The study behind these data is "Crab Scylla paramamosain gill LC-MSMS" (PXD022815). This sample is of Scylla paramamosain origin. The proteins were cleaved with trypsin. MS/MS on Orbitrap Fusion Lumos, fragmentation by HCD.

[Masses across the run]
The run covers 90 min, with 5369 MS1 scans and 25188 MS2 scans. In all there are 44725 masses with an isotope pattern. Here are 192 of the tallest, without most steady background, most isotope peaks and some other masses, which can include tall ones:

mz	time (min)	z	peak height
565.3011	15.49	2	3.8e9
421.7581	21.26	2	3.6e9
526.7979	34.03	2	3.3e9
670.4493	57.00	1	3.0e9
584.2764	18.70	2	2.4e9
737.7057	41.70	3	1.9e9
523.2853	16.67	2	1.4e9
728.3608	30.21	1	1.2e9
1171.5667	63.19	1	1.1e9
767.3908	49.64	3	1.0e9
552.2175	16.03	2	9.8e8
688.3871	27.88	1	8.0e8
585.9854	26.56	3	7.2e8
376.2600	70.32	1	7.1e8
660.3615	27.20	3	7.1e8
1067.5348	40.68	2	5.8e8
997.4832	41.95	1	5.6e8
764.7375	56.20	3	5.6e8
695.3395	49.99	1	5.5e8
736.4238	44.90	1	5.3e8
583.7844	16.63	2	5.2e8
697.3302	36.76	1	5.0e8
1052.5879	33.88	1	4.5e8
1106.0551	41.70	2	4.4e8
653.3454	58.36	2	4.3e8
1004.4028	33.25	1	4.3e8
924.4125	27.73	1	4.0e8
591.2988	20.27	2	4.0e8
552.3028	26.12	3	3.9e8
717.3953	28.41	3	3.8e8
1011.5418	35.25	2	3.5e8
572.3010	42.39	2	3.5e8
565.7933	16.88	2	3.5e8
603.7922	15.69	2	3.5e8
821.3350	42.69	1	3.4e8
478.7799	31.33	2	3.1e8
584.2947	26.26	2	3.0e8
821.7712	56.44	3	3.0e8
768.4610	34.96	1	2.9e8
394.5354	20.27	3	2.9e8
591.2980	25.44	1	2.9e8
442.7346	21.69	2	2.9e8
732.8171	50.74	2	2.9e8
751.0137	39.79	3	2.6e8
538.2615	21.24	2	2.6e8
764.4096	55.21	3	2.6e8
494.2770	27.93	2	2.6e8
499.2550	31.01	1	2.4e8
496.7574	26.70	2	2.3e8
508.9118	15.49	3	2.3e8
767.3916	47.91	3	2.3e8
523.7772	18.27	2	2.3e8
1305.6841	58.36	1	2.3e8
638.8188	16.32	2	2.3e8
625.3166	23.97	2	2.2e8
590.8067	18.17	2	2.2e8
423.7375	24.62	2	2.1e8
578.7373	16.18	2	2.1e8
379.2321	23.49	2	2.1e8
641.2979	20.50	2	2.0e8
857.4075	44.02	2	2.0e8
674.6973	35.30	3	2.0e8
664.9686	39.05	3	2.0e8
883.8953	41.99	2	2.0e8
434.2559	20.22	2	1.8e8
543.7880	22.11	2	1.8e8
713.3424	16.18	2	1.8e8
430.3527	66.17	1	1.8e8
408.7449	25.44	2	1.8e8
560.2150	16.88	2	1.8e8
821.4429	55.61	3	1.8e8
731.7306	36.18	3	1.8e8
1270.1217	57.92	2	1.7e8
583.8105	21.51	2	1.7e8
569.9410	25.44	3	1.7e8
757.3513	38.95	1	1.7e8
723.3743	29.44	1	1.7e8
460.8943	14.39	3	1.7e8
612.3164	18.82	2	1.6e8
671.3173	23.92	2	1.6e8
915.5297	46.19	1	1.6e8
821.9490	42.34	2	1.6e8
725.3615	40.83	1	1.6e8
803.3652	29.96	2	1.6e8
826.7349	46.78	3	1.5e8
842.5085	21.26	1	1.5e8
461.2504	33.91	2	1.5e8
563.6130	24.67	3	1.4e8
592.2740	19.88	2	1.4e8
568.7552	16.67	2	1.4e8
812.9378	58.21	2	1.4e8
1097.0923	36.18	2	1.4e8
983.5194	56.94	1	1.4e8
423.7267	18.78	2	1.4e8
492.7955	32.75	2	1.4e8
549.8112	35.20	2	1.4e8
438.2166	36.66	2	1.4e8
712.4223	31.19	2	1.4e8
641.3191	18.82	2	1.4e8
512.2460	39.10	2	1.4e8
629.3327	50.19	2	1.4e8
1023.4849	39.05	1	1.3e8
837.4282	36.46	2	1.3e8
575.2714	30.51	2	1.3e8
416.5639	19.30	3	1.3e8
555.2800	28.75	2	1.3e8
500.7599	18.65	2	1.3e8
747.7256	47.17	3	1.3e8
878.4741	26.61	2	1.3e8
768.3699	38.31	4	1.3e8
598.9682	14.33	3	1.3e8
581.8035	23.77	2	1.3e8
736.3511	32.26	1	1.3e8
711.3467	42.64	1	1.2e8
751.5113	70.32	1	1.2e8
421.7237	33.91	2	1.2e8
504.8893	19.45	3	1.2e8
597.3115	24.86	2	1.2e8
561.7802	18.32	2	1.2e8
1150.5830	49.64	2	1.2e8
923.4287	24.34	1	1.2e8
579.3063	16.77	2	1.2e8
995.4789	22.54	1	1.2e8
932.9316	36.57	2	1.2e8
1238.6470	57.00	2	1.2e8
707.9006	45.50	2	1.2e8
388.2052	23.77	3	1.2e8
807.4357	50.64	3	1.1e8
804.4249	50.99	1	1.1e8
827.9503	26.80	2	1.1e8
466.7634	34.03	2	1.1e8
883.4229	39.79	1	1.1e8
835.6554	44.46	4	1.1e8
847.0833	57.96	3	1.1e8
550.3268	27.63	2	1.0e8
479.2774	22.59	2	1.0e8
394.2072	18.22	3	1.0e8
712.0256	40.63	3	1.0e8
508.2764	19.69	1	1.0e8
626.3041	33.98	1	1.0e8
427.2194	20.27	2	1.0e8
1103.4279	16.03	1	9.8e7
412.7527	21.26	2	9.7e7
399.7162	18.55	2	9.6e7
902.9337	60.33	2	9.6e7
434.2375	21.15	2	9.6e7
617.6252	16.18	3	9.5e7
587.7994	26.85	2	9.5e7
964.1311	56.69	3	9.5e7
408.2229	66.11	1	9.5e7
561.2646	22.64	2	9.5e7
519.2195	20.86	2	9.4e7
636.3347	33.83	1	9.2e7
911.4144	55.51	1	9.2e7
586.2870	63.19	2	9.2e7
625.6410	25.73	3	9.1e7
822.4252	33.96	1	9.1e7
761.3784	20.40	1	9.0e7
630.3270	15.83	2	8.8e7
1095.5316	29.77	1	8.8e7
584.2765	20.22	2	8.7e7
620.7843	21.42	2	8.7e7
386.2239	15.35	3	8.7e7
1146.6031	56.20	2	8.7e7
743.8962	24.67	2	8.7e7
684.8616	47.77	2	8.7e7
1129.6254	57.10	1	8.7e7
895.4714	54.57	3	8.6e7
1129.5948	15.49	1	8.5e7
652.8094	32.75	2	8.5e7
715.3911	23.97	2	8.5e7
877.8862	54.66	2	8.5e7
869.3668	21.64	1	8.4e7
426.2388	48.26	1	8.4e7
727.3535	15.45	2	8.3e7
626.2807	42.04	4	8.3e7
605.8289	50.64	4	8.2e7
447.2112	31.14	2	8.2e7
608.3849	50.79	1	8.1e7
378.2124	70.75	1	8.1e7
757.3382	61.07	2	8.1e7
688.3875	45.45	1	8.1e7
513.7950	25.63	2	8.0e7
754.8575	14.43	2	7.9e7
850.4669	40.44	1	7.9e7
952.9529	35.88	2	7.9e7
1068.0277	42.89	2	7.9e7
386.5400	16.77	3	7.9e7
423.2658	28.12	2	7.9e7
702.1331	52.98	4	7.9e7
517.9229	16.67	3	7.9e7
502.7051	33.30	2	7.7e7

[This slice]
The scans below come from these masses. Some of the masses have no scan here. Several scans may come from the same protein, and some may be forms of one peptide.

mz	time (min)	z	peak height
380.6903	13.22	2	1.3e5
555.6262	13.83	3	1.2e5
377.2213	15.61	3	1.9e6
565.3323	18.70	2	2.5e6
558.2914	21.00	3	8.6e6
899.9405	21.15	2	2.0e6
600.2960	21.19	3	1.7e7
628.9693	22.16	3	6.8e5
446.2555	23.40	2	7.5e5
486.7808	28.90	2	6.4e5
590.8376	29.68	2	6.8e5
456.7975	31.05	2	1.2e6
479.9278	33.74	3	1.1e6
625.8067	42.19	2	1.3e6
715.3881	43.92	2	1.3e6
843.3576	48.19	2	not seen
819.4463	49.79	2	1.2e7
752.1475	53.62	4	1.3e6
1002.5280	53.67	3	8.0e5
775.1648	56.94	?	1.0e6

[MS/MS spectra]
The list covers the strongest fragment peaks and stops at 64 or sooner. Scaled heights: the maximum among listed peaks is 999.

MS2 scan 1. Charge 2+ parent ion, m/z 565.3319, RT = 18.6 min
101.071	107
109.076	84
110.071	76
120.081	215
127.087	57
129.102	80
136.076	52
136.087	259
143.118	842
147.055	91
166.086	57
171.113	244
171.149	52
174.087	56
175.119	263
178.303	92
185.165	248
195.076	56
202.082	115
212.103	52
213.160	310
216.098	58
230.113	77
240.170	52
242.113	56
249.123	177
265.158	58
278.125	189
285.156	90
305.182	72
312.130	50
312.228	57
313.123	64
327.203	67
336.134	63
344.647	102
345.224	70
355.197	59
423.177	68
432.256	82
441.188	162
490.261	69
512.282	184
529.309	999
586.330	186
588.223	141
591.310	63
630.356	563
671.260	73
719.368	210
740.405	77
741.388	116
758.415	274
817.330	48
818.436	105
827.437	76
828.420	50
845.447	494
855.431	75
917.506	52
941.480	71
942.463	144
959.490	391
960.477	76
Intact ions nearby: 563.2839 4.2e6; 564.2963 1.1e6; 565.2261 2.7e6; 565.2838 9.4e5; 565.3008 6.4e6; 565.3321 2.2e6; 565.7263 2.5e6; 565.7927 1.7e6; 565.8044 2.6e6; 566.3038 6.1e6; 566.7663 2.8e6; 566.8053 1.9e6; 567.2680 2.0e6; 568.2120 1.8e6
Interpreted peaks: 305.182 = y3, 490.261 = y5, 591.310 = y6, 719.368 = y8, 818.436 = y9, 917.506 = y10, 213.160 = b2, 312.228 = b3, 129.102 = y1-H2O, 185.165 = a2, 101.071 = imm. Q
Suggested sequence: VLVVGATGQTGK
Match probability: 90%

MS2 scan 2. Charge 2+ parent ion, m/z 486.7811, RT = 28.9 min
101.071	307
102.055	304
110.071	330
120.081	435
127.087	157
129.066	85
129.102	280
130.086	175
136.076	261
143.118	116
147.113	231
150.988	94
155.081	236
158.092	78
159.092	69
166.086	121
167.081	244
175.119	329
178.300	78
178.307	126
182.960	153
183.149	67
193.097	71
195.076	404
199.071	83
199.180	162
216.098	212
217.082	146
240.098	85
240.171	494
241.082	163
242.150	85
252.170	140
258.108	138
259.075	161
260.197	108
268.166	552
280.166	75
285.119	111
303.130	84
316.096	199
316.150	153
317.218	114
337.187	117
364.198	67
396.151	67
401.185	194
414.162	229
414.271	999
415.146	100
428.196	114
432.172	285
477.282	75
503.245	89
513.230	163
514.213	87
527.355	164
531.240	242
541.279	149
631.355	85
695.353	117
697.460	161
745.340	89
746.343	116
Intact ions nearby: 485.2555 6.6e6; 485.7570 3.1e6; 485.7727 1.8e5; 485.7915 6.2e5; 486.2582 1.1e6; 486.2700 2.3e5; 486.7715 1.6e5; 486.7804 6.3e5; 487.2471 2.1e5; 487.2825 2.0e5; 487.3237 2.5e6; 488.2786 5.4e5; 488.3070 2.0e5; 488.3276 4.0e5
Interpreted peaks: 147.113 = y1, 260.197 = y2, 317.218 = y3, 414.271 = y4, 527.355 = y5, 697.460 = y7, 129.102 = y1-H2O, 130.086 = y1-NH3, 259.075 = b2-NH3, 316.096 = b3-NH3, 428.196 = b4-H2O, 541.279 = b5-H2O, 695.353 = b7-H2O, 101.071 = a1, 268.166 = internal IPG
Suggested sequence: QM[Oxidation]GIIPGIK
Match probability: 99%

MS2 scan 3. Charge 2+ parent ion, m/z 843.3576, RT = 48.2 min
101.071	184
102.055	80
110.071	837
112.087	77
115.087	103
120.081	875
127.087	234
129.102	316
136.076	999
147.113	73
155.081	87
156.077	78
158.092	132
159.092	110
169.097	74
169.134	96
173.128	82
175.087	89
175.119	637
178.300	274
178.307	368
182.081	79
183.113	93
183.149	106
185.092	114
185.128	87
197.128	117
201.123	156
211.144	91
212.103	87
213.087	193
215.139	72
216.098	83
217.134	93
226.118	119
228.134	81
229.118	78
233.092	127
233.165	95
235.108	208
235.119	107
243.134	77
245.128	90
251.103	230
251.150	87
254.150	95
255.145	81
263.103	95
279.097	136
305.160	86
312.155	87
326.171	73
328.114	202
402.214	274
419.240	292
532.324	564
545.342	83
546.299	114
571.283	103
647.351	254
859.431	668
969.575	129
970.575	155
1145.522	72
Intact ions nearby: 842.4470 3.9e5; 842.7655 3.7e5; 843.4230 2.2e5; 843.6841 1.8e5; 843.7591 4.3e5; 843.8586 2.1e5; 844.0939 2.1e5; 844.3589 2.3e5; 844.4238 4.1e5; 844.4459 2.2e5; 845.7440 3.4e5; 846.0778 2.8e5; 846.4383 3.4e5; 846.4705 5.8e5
Interpreted peaks: 175.119 = y1, 419.240 = y3, 532.324 = y4, 647.351 = y5, 859.431 = y7, 1145.522 = y10, 279.097 = b2, 158.092 = y1-NH3, 305.160 = y2-NH3, 402.214 = y3-NH3, 251.103 = a2, 183.149 = internal LP-CO, 185.092 = internal DP-CO, 201.123 = internal DL-CO, 211.144 = internal LP, 213.087 = internal DP, 217.134 = internal PF-CO, 229.118 = internal DL, 235.108 = internal DF-CO, 245.128 = internal PF, 263.103 = internal DF, 326.171 = internal DLP, 328.114 = internal DPD, 112.087 = imm. R-NH3, 120.081 = imm. F, 136.076 = imm. Y
Suggested sequence: YDFDGNDPDDLPFR
Match probability: 99%

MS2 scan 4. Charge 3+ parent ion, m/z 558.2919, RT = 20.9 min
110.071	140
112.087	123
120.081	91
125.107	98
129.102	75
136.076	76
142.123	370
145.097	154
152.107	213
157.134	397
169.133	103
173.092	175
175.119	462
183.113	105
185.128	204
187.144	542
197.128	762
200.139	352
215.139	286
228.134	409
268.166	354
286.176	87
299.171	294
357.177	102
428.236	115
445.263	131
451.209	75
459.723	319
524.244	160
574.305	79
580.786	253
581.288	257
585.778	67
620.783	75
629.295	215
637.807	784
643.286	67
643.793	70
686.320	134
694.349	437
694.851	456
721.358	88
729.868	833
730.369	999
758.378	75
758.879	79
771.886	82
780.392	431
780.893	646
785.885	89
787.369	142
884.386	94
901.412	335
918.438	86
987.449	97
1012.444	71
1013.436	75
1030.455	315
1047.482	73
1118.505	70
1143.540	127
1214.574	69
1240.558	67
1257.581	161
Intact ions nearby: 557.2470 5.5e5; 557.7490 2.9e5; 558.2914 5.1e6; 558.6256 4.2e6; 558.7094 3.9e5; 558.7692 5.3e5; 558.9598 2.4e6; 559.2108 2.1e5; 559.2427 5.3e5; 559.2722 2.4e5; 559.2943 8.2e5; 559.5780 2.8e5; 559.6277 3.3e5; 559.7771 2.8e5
Interpreted peaks: 175.119 = y1, 445.263 = y3, 574.305 = y4, 918.438 = y7, 459.723 = y7 2+, 1047.482 = y8, 524.244 = y8 2+, 580.786 = y9 2+, 637.807 = y10 2+, 694.349 = y11 2+, 729.868 = y12 2+, 780.392 = y13 2+, 215.139 = b2, 286.176 = b3, 428.236 = y3-NH3, 686.320 = y5-NH3, 787.369 = y6-NH3, 901.412 = y7-NH3, 451.209 = y7-NH3 2+, 1030.455 = y8-NH3, 1143.540 = y9-NH3, 1257.581 = y10-NH3, 629.295 = y10-NH3 2+, 721.358 = y12-NH3 2+, 771.886 = y13-NH3 2+, 197.128 = b2-H2O, 268.166 = b3-H2O, 187.144 = a2, 145.097 = internal TA-CO, 157.134 = internal AI-CO, 173.092 = internal TA, 185.128 = internal AI, 200.139 = internal IN-CO, 228.134 = internal IN, 299.171 = internal AIN, 357.177 = internal NLE, 112.087 = imm. R-NH3, 581.288 = y9 2+ iso1, 694.851 = y11 2+ iso1, 730.369 = y12 2+ iso1, 780.893 = y13 2+ iso1
Suggested sequence: LTAINLENTEENRR
Match probability: 99%

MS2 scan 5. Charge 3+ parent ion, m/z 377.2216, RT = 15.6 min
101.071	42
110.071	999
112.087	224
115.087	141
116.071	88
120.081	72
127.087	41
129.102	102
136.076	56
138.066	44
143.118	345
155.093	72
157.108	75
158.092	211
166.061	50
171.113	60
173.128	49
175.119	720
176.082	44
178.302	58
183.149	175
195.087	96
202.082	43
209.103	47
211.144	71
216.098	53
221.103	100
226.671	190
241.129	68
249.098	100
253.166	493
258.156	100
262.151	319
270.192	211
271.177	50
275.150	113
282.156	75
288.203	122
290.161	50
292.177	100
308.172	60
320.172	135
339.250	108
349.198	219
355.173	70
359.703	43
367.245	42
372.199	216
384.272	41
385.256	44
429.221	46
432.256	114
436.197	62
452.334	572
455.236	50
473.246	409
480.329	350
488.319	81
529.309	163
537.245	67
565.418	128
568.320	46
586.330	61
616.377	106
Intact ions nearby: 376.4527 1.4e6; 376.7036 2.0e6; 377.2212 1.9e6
Interpreted peaks: 175.119 = y1, 436.197 = y3, 537.245 = y4, 270.192 = b2, 367.245 = b3, 480.329 = b4, 157.108 = y1-H2O, 158.092 = y1-NH3, 258.156 = y2-CH4SO, 372.199 = y3-CH4SO, 473.246 = y4-CH4SO, 586.330 = y5-CH4SO, 253.166 = b2-NH3, 127.087 = b2-NH3 2+, 288.203 = b5-H2O 2+, 339.250 = a3, 452.334 = a4, 112.087 = imm. R-NH3
Suggested sequence: LRPILTNM[Oxidation]R
Match probability: 99%

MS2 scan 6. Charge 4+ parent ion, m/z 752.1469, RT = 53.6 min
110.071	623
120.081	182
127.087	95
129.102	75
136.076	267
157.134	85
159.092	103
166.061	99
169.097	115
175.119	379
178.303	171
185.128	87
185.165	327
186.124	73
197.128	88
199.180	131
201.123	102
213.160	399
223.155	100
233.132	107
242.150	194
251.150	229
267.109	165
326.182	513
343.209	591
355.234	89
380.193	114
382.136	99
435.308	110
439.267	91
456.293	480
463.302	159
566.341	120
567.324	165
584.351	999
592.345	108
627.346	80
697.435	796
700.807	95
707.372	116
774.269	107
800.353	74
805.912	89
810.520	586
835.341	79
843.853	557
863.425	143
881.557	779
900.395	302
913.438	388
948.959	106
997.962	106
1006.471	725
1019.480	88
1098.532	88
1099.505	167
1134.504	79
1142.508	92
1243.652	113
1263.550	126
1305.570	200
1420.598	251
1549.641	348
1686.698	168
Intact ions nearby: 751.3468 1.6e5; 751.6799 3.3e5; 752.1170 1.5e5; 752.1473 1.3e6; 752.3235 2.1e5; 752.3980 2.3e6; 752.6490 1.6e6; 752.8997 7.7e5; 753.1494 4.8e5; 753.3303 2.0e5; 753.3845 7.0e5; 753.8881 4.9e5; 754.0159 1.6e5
Interpreted peaks: 175.119 = y1, 343.209 = y3, 456.293 = y4, 584.351 = y5, 697.435 = y6, 810.520 = y7, 881.557 = y8, 213.160 = b2, 463.302 = b4, 592.345 = b5, 707.372 = b6, 1099.505 = b9, 805.912 = b13 2+, 863.425 = b14 2+, 948.959 = b16 2+, 1006.471 = b17 2+, 1098.532 = b19 2+, 326.182 = y3-NH3, 439.267 = y4-NH3, 567.324 = y5-NH3, 997.962 = b17-NH3 2+, 185.165 = a2, 435.308 = a4, 157.134 = internal IA-CO, 169.097 = internal PA, 185.128 = internal IA, 223.155 = internal IH-CO, 242.150 = internal IQ, 251.150 = internal IH, 267.109 = internal HE, 355.234 = internal LIQ, 380.193 = internal IHE, 382.136 = internal HED, 110.071 = imm. H, 136.076 = imm. Y
Suggested sequence: VIIHEDYNDLRIEDGNDIALIQLPAR
Match probability: 99%

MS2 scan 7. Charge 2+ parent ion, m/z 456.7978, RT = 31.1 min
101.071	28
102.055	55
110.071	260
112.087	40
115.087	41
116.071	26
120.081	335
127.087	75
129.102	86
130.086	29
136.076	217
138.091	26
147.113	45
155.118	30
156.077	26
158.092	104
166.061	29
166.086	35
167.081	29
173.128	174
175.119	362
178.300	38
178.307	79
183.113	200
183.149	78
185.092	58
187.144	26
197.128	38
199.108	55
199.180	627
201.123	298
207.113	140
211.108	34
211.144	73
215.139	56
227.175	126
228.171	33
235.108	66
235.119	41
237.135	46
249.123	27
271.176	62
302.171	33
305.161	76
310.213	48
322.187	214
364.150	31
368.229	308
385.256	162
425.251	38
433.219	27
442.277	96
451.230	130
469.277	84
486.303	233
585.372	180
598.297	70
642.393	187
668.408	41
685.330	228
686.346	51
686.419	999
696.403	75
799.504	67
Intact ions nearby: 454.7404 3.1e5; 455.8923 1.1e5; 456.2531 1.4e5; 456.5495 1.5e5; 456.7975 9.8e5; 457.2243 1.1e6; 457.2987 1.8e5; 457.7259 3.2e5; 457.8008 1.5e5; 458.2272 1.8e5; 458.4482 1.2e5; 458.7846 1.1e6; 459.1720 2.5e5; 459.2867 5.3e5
Interpreted peaks: 175.119 = y1, 385.256 = y3, 486.303 = y4, 585.372 = y5, 686.419 = y6, 799.504 = y7, 227.175 = b2, 158.092 = y1-NH3, 271.176 = y2-NH3, 368.229 = y3-NH3, 469.277 = y4-NH3, 668.408 = y6-H2O, 310.213 = b3-H2O, 199.180 = a2, 173.128 = internal TV-CO, 183.113 = internal TV-H2O, 183.149 = internal PL-CO, 187.144 = internal IT-CO, 197.128 = internal IT-H2O, 199.108 = internal TP, 201.123 = internal TV, 211.144 = internal PL, 215.139 = internal IT, 302.171 = internal TVT, 112.087 = imm. R-NH3
Suggested sequence: LITVTPLR
Match probability: 99%

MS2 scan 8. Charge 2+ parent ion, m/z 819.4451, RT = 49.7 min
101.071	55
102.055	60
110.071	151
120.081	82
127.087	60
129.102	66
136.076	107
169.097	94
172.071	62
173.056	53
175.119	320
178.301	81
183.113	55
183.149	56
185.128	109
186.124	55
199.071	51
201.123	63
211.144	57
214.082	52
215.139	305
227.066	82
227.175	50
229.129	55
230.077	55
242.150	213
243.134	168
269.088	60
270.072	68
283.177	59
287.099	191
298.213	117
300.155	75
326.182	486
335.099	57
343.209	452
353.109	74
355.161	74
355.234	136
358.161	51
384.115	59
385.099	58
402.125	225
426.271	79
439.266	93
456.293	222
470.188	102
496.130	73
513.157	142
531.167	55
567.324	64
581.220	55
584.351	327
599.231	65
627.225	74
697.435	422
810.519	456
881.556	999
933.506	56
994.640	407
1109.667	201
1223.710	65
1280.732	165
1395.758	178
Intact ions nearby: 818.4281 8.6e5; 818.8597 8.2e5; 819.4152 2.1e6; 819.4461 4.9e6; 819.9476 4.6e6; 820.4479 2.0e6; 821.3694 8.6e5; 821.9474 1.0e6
Compared with scan 6, the neutral mass is about 1367.68 Da lighter. Shared peaks include scan 6's y1, y3, y4, y5, y6, y7 and y8.
Interpreted peaks: 175.119 = y1, 343.209 = y3, 456.293 = y4, 584.351 = y5, 697.435 = y6, 810.519 = y7, 881.556 = y8, 994.640 = y9, 1109.667 = y10, 1223.710 = y11, 1280.732 = y12, 1395.758 = y13, 243.134 = b2, 358.161 = b3, 229.129 = y2-NH3, 326.182 = y3-NH3, 439.266 = y4-NH3, 567.324 = y5-NH3, 627.225 = b6-NH3, 215.139 = a2, 169.097 = internal PA, 172.071 = internal GN, 173.056 = internal DG, 183.149 = internal LP-CO, 185.128 = internal IA, 211.144 = internal LP, 227.175 = internal LI, 230.077 = internal ND, 242.150 = internal IQ, 287.099 = internal DGN, 298.213 = internal IAL, 300.155 = internal DIA, 355.234 = internal LIQ, 402.125 = internal DGND, 426.271 = internal ALIQ, 101.071 = imm. Q, 102.055 = imm. E
Suggested sequence: IEDGNDIALIQLPAR
Match probability: 99%

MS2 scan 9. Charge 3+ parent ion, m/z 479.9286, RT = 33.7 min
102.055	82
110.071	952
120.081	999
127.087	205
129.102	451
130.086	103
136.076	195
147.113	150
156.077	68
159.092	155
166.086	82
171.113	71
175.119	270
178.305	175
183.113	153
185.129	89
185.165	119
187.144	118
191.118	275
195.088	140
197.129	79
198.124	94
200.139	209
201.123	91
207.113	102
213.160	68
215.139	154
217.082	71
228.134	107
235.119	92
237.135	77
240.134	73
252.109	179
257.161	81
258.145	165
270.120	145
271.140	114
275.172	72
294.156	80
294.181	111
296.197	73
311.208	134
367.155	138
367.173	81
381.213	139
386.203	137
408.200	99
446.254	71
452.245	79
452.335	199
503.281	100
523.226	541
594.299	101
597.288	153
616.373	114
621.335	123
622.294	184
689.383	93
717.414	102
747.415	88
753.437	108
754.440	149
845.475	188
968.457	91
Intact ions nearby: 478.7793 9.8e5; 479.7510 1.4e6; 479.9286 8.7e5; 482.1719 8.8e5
Interpreted peaks: 147.113 = y1, 275.172 = y2, 503.281 = y4, 717.414 = y6, 195.088 = b2, 294.156 = b3, 408.200 = b4, 523.226 = b5, 622.294 = b6, 129.102 = y1-H2O, 130.086 = y1-NH3, 257.161 = y2-H2O, 258.145 = y2-NH3, 386.203 = y3-H2O, 594.299 = a6, 271.140 = internal GVN, 102.055 = imm. E, 110.071 = imm. H
Suggested sequence: HGVNDVVTLVEQK
Match probability: 99%

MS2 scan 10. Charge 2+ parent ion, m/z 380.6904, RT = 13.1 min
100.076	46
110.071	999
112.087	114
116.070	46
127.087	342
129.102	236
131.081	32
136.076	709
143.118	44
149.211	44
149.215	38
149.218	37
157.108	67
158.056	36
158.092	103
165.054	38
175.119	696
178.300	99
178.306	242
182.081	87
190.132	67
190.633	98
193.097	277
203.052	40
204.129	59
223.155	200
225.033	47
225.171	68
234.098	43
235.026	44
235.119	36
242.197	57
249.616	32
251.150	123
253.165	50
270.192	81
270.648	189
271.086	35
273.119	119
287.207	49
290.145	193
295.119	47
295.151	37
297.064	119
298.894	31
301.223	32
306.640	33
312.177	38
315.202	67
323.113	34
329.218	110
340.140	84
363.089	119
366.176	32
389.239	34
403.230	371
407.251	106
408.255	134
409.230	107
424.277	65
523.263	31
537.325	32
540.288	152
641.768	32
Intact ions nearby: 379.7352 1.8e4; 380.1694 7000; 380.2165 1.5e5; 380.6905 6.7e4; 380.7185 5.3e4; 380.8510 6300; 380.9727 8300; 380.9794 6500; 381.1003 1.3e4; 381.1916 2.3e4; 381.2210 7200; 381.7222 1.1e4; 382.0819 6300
Interpreted peaks: -
Suggested sequence: no confident match

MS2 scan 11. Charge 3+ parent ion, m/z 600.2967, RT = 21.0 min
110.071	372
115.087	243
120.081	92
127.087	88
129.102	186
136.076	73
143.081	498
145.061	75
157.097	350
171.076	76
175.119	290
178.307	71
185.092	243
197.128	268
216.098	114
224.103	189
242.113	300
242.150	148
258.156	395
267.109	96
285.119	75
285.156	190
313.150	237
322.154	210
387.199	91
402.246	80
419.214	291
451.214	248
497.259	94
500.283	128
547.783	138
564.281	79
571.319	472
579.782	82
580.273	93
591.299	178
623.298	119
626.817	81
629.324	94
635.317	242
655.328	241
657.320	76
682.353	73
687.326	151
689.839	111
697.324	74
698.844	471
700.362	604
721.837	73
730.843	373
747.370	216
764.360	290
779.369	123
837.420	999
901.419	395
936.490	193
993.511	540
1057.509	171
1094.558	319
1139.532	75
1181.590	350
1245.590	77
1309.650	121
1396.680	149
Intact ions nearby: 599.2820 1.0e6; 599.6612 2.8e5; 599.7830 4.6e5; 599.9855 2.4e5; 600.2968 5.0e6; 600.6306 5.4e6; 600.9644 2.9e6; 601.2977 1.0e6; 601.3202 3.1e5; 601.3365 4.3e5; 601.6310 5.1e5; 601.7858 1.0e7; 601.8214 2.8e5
Interpreted peaks: 175.119 = y1, 322.154 = y2, 564.281 = y4, 635.317 = y5, 764.360 = y6, 901.419 = y7, 451.214 = y7 2+, 1057.509 = y9, 579.782 = y10 2+, 1245.590 = y11, 623.298 = y11 2+, 687.326 = y13 2+, 730.843 = y14 2+, 779.369 = y15 2+, 143.081 = b2, 242.150 = b3, 258.156 = y2-CH4SO, 387.199 = y3-CH4SO, 500.283 = y4-CH4SO, 571.319 = y5-CH4SO, 700.362 = y6-CH4SO, 837.420 = y7-CH4SO, 419.214 = y7-CH4SO 2+, 936.490 = y8-CH4SO, 993.511 = y9-CH4SO, 1094.558 = y10-CH4SO, 547.783 = y10-CH4SO 2+, 1181.590 = y11-CH4SO, 591.299 = y11-CH4SO 2+, 1309.650 = y13-CH4SO, 655.328 = y13-CH4SO 2+, 1396.680 = y14-CH4SO, 698.844 = y14-CH4SO 2+, 721.837 = y14-H2O 2+, 747.370 = y15-CH4SO 2+, 115.087 = a2, 216.098 = internal SGA, 224.103 = internal PSG-H2O, 242.113 = internal PSG, 313.150 = internal PSGA, 110.071 = imm. H
Suggested sequence: AAVPSGASTGVHEALEM[Oxidation]R
Match probability: 99%

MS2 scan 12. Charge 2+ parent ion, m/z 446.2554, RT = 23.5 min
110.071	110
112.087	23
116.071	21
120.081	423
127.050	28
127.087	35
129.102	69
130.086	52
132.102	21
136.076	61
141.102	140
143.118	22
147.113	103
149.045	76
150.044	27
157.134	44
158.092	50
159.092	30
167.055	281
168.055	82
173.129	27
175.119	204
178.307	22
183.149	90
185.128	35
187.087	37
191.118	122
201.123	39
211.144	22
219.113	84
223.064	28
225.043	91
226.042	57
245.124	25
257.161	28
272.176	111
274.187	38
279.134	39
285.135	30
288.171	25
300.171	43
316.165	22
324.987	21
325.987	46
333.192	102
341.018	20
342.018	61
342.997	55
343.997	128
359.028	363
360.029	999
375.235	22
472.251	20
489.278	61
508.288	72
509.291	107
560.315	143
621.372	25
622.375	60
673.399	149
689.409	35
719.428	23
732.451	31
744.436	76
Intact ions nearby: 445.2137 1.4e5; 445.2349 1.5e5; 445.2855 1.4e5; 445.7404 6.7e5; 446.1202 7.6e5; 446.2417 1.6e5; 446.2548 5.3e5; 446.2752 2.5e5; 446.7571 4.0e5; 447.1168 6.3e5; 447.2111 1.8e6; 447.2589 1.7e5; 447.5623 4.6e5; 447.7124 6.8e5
Interpreted peaks: 175.119 = y1, 274.187 = y2, 375.235 = y3, 489.278 = y4, 560.315 = y5, 673.399 = y6, 744.436 = y7, 219.113 = b2, 158.092 = y1-NH3, 257.161 = y2-NH3, 472.251 = y4-NH3, 191.118 = a2, 112.087 = imm. R-NH3, 120.081 = imm. F
Suggested sequence: FALANTVR
Match probability: 99%

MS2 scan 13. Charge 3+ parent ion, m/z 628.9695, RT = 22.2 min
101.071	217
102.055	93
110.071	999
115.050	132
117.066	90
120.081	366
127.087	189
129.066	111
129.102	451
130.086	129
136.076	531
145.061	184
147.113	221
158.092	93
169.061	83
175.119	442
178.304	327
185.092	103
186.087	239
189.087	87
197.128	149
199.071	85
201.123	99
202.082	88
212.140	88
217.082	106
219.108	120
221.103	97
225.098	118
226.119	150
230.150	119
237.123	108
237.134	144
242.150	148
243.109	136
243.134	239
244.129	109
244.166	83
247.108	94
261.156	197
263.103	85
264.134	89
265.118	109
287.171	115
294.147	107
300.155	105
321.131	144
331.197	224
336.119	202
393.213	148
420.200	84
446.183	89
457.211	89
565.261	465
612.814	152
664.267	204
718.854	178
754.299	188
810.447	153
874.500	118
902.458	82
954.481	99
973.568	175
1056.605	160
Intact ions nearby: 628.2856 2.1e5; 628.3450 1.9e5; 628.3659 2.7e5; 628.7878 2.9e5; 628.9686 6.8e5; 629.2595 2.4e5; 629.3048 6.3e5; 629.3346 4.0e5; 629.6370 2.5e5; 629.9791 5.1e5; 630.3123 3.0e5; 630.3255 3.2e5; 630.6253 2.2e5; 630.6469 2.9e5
Interpreted peaks: 147.113 = y1, 261.156 = y2, 810.447 = y7, 145.061 = b2, 202.082 = b3, 129.102 = y1-H2O, 130.086 = y1-NH3, 244.129 = y2-NH3, 117.066 = a2, 101.071 = imm. Q, 102.055 = imm. E, 110.071 = imm. H
Suggested sequence: SGGQSEEEATVHLDAINK
Match probability: 85%

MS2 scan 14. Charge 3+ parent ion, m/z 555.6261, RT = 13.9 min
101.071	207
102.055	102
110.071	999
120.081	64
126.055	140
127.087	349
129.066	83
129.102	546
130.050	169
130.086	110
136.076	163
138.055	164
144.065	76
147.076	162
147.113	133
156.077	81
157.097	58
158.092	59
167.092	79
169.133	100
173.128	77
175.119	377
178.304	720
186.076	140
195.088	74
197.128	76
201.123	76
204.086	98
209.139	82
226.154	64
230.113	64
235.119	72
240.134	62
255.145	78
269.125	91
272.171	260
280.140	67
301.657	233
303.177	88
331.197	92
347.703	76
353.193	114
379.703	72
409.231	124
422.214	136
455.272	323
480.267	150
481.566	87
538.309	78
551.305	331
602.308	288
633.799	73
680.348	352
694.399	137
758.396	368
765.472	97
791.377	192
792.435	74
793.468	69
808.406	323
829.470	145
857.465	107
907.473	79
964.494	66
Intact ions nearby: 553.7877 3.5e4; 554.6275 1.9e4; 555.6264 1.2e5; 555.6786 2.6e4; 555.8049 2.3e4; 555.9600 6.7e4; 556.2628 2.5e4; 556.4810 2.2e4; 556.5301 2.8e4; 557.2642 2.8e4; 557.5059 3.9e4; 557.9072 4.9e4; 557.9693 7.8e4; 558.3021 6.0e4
Interpreted peaks: 175.119 = y1, 272.171 = y2, 409.231 = y3, 480.267 = y4, 551.305 = y5, 680.348 = y6, 808.406 = y7, 907.473 = y8, 964.494 = y9, 455.272 = b4, 602.308 = b5, 301.657 = b5 2+, 758.396 = b7, 379.703 = b7 2+, 857.465 = b8, 158.092 = y1-NH3, 255.145 = y2-NH3, 791.377 = y7-NH3, 120.081 = b2-NH3 2+, 538.309 = b5-CH4SO, 694.399 = b7-CH4SO, 793.468 = b8-CH4SO, 829.470 = a8, 129.102 = internal VG-CO, 157.097 = internal VG, 235.119 = internal HP, 280.140 = internal AAH, 101.071 = imm. Q, 102.055 = imm. E, 110.071 = imm. H
Suggested sequence: RVQAM[Oxidation]VGVQEAAHPR
Match probability: 99%

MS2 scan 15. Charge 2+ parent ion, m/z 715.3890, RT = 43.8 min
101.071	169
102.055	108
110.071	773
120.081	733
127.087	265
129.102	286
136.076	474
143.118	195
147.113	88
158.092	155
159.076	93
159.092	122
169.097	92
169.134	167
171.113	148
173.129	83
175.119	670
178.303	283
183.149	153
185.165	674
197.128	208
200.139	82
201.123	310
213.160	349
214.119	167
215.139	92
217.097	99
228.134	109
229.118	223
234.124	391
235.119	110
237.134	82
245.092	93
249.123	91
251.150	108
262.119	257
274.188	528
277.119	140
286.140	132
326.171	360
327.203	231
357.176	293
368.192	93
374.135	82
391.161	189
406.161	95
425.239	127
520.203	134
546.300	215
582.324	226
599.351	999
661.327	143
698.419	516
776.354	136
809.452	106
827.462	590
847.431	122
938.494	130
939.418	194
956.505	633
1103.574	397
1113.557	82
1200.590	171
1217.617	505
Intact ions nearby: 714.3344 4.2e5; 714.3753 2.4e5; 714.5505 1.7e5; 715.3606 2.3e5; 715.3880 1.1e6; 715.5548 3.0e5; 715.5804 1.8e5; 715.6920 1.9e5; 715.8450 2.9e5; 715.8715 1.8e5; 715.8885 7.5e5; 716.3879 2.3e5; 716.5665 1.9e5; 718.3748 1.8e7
Interpreted peaks: 175.119 = y1, 274.188 = y2, 599.351 = y5, 698.419 = y6, 827.462 = y7, 956.505 = y8, 1103.574 = y9, 1217.617 = y10, 213.160 = b2, 327.203 = b3, 158.092 = y1-NH3, 582.324 = y5-NH3, 809.452 = y7-H2O, 938.494 = y8-H2O, 1200.590 = y10-NH3, 185.165 = a2, 169.134 = internal VP-CO, 197.128 = internal VP, 201.123 = internal EV-CO, 214.119 = internal VN, 229.118 = internal EV, 234.124 = internal NF-CO, 249.123 = internal FE-CO, 262.119 = internal NF, 277.119 = internal FE, 326.171 = internal EVP, 391.161 = internal NFE, 406.161 = internal FEE, 425.239 = internal EVPV, 520.203 = internal NFEE, 102.055 = imm. E, 120.081 = imm. F
Suggested sequence: IVNFEEVPVEVR
Match probability: 99%

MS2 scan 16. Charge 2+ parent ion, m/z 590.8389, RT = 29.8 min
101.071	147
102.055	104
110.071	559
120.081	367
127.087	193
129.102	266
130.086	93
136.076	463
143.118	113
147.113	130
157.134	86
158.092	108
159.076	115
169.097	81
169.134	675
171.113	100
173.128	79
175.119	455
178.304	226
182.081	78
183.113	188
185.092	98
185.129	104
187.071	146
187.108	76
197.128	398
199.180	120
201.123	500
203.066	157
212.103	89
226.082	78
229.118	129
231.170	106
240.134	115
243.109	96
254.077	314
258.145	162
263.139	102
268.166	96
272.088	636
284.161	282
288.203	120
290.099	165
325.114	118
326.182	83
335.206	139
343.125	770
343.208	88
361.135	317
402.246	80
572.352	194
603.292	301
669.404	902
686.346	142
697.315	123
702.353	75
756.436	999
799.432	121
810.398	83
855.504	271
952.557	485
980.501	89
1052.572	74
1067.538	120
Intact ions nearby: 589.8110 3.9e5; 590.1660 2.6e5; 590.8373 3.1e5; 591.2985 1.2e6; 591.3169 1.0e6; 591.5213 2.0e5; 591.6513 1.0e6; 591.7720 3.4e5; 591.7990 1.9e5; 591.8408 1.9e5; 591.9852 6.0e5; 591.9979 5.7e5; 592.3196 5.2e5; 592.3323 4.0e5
Interpreted peaks: 175.119 = y1, 402.246 = y4, 572.352 = y6, 669.404 = y7, 335.206 = y7 2+, 756.436 = y8, 855.504 = y9, 952.557 = y10, 229.118 = b2, 158.092 = y1-NH3, 102.055 = a1, 201.123 = a2, 268.166 = internal PGL, 284.161 = internal PVS
Suggested sequence: EVPVSPGLVAGR
Match probability: 99%

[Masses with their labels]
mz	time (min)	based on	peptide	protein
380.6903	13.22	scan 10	not assigned	-
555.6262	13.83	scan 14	RVQAM[Oxidation]VGVQEAAHPR	S1 motif domain-containing protein (A0AAW0UK70)
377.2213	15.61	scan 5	LRPILTNM[Oxidation]R	NAD(P)-binding domain-containing protein (A0AAW0TSE5)
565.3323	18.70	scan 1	VLVVGATGQTGK	NAD(P)-binding domain-containing protein (A0AAW0TSE5)
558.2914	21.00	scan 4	LTAINLENTEENRR	Fructose-bisphosphate aldolase (A0AAW0UYP4)
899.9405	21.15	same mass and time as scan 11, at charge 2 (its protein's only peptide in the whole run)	AAVPSGASTGVHEALEM[Oxidation]R	Enolase (A0AAW0T5Y7) (rests on one peptide)
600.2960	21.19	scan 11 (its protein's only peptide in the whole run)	AAVPSGASTGVHEALEM[Oxidation]R	Enolase (A0AAW0T5Y7) (rests on one peptide)
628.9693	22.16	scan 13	SGGQSEEEATVHLDAINK	Fructose-bisphosphate aldolase (A0AAW0UYP4)
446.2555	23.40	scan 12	FALANTVR	Alpha-1,4 glucan phosphorylase (A0AAW0SUC6)
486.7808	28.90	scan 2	QM[Oxidation]GIIPGIK	Fructose-bisphosphate aldolase (A0AAW0UYP4)
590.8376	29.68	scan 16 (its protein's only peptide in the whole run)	EVPVSPGLVAGR	PPIase cyclophilin-type domain-containing protein (A0AAW0SMK6) (rests on one peptide)
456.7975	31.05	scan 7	LITVTPLR	S1 motif domain-containing protein (A0AAW0UK70)
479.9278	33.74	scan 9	HGVNDVVTLVEQK	60S ribosomal protein L7a (A0AAW0U953)
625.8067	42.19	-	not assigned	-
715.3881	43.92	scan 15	IVNFEEVPVEVR	S1 motif domain-containing protein (A0AAW0UK70)
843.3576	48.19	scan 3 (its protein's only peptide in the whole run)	YDFDGNDPDDLPFR	Adapter molecule Crk (A0AAW0SWB9) (rests on one peptide)
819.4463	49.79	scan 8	IEDGNDIALIQLPAR	Peptidase S1 domain-containing protein (A0AAW0TZH5)
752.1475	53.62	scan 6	VIIHEDYNDLRIEDGNDIALIQLPAR	Peptidase S1 domain-containing protein (A0AAW0TZH5)
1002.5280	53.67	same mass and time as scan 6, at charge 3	VIIHEDYNDLRIEDGNDIALIQLPAR	Peptidase S1 domain-containing protein (A0AAW0TZH5)
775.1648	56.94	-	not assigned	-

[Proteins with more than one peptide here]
- Scans 1 and 5: 2 peptides of NAD(P)-binding domain-containing protein (O3P69_010417, A0AAW0TSE5). These scans cover residues 19-30 and 146-154 of its 236 residues.
- Scans 2, 4 and 13: 3 peptides of Fructose-bisphosphate aldolase (O3P69_001657, A0AAW0UYP4). These scans cover residues 44-57, 100-108 and 272-289 of its 363 residues.
- Scans 6 and 8: 2 peptides of Peptidase S1 domain-containing protein (O3P69_014856, A0AAW0TZH5). These scans cover residues 454-479 of its 618 residues.
- Scans 7, 14 and 15: 3 peptides of S1 motif domain-containing protein (O3P69_003264, A0AAW0UK70). These scans cover residues 26-40, 81-88 and 233-244 of its 305 residues.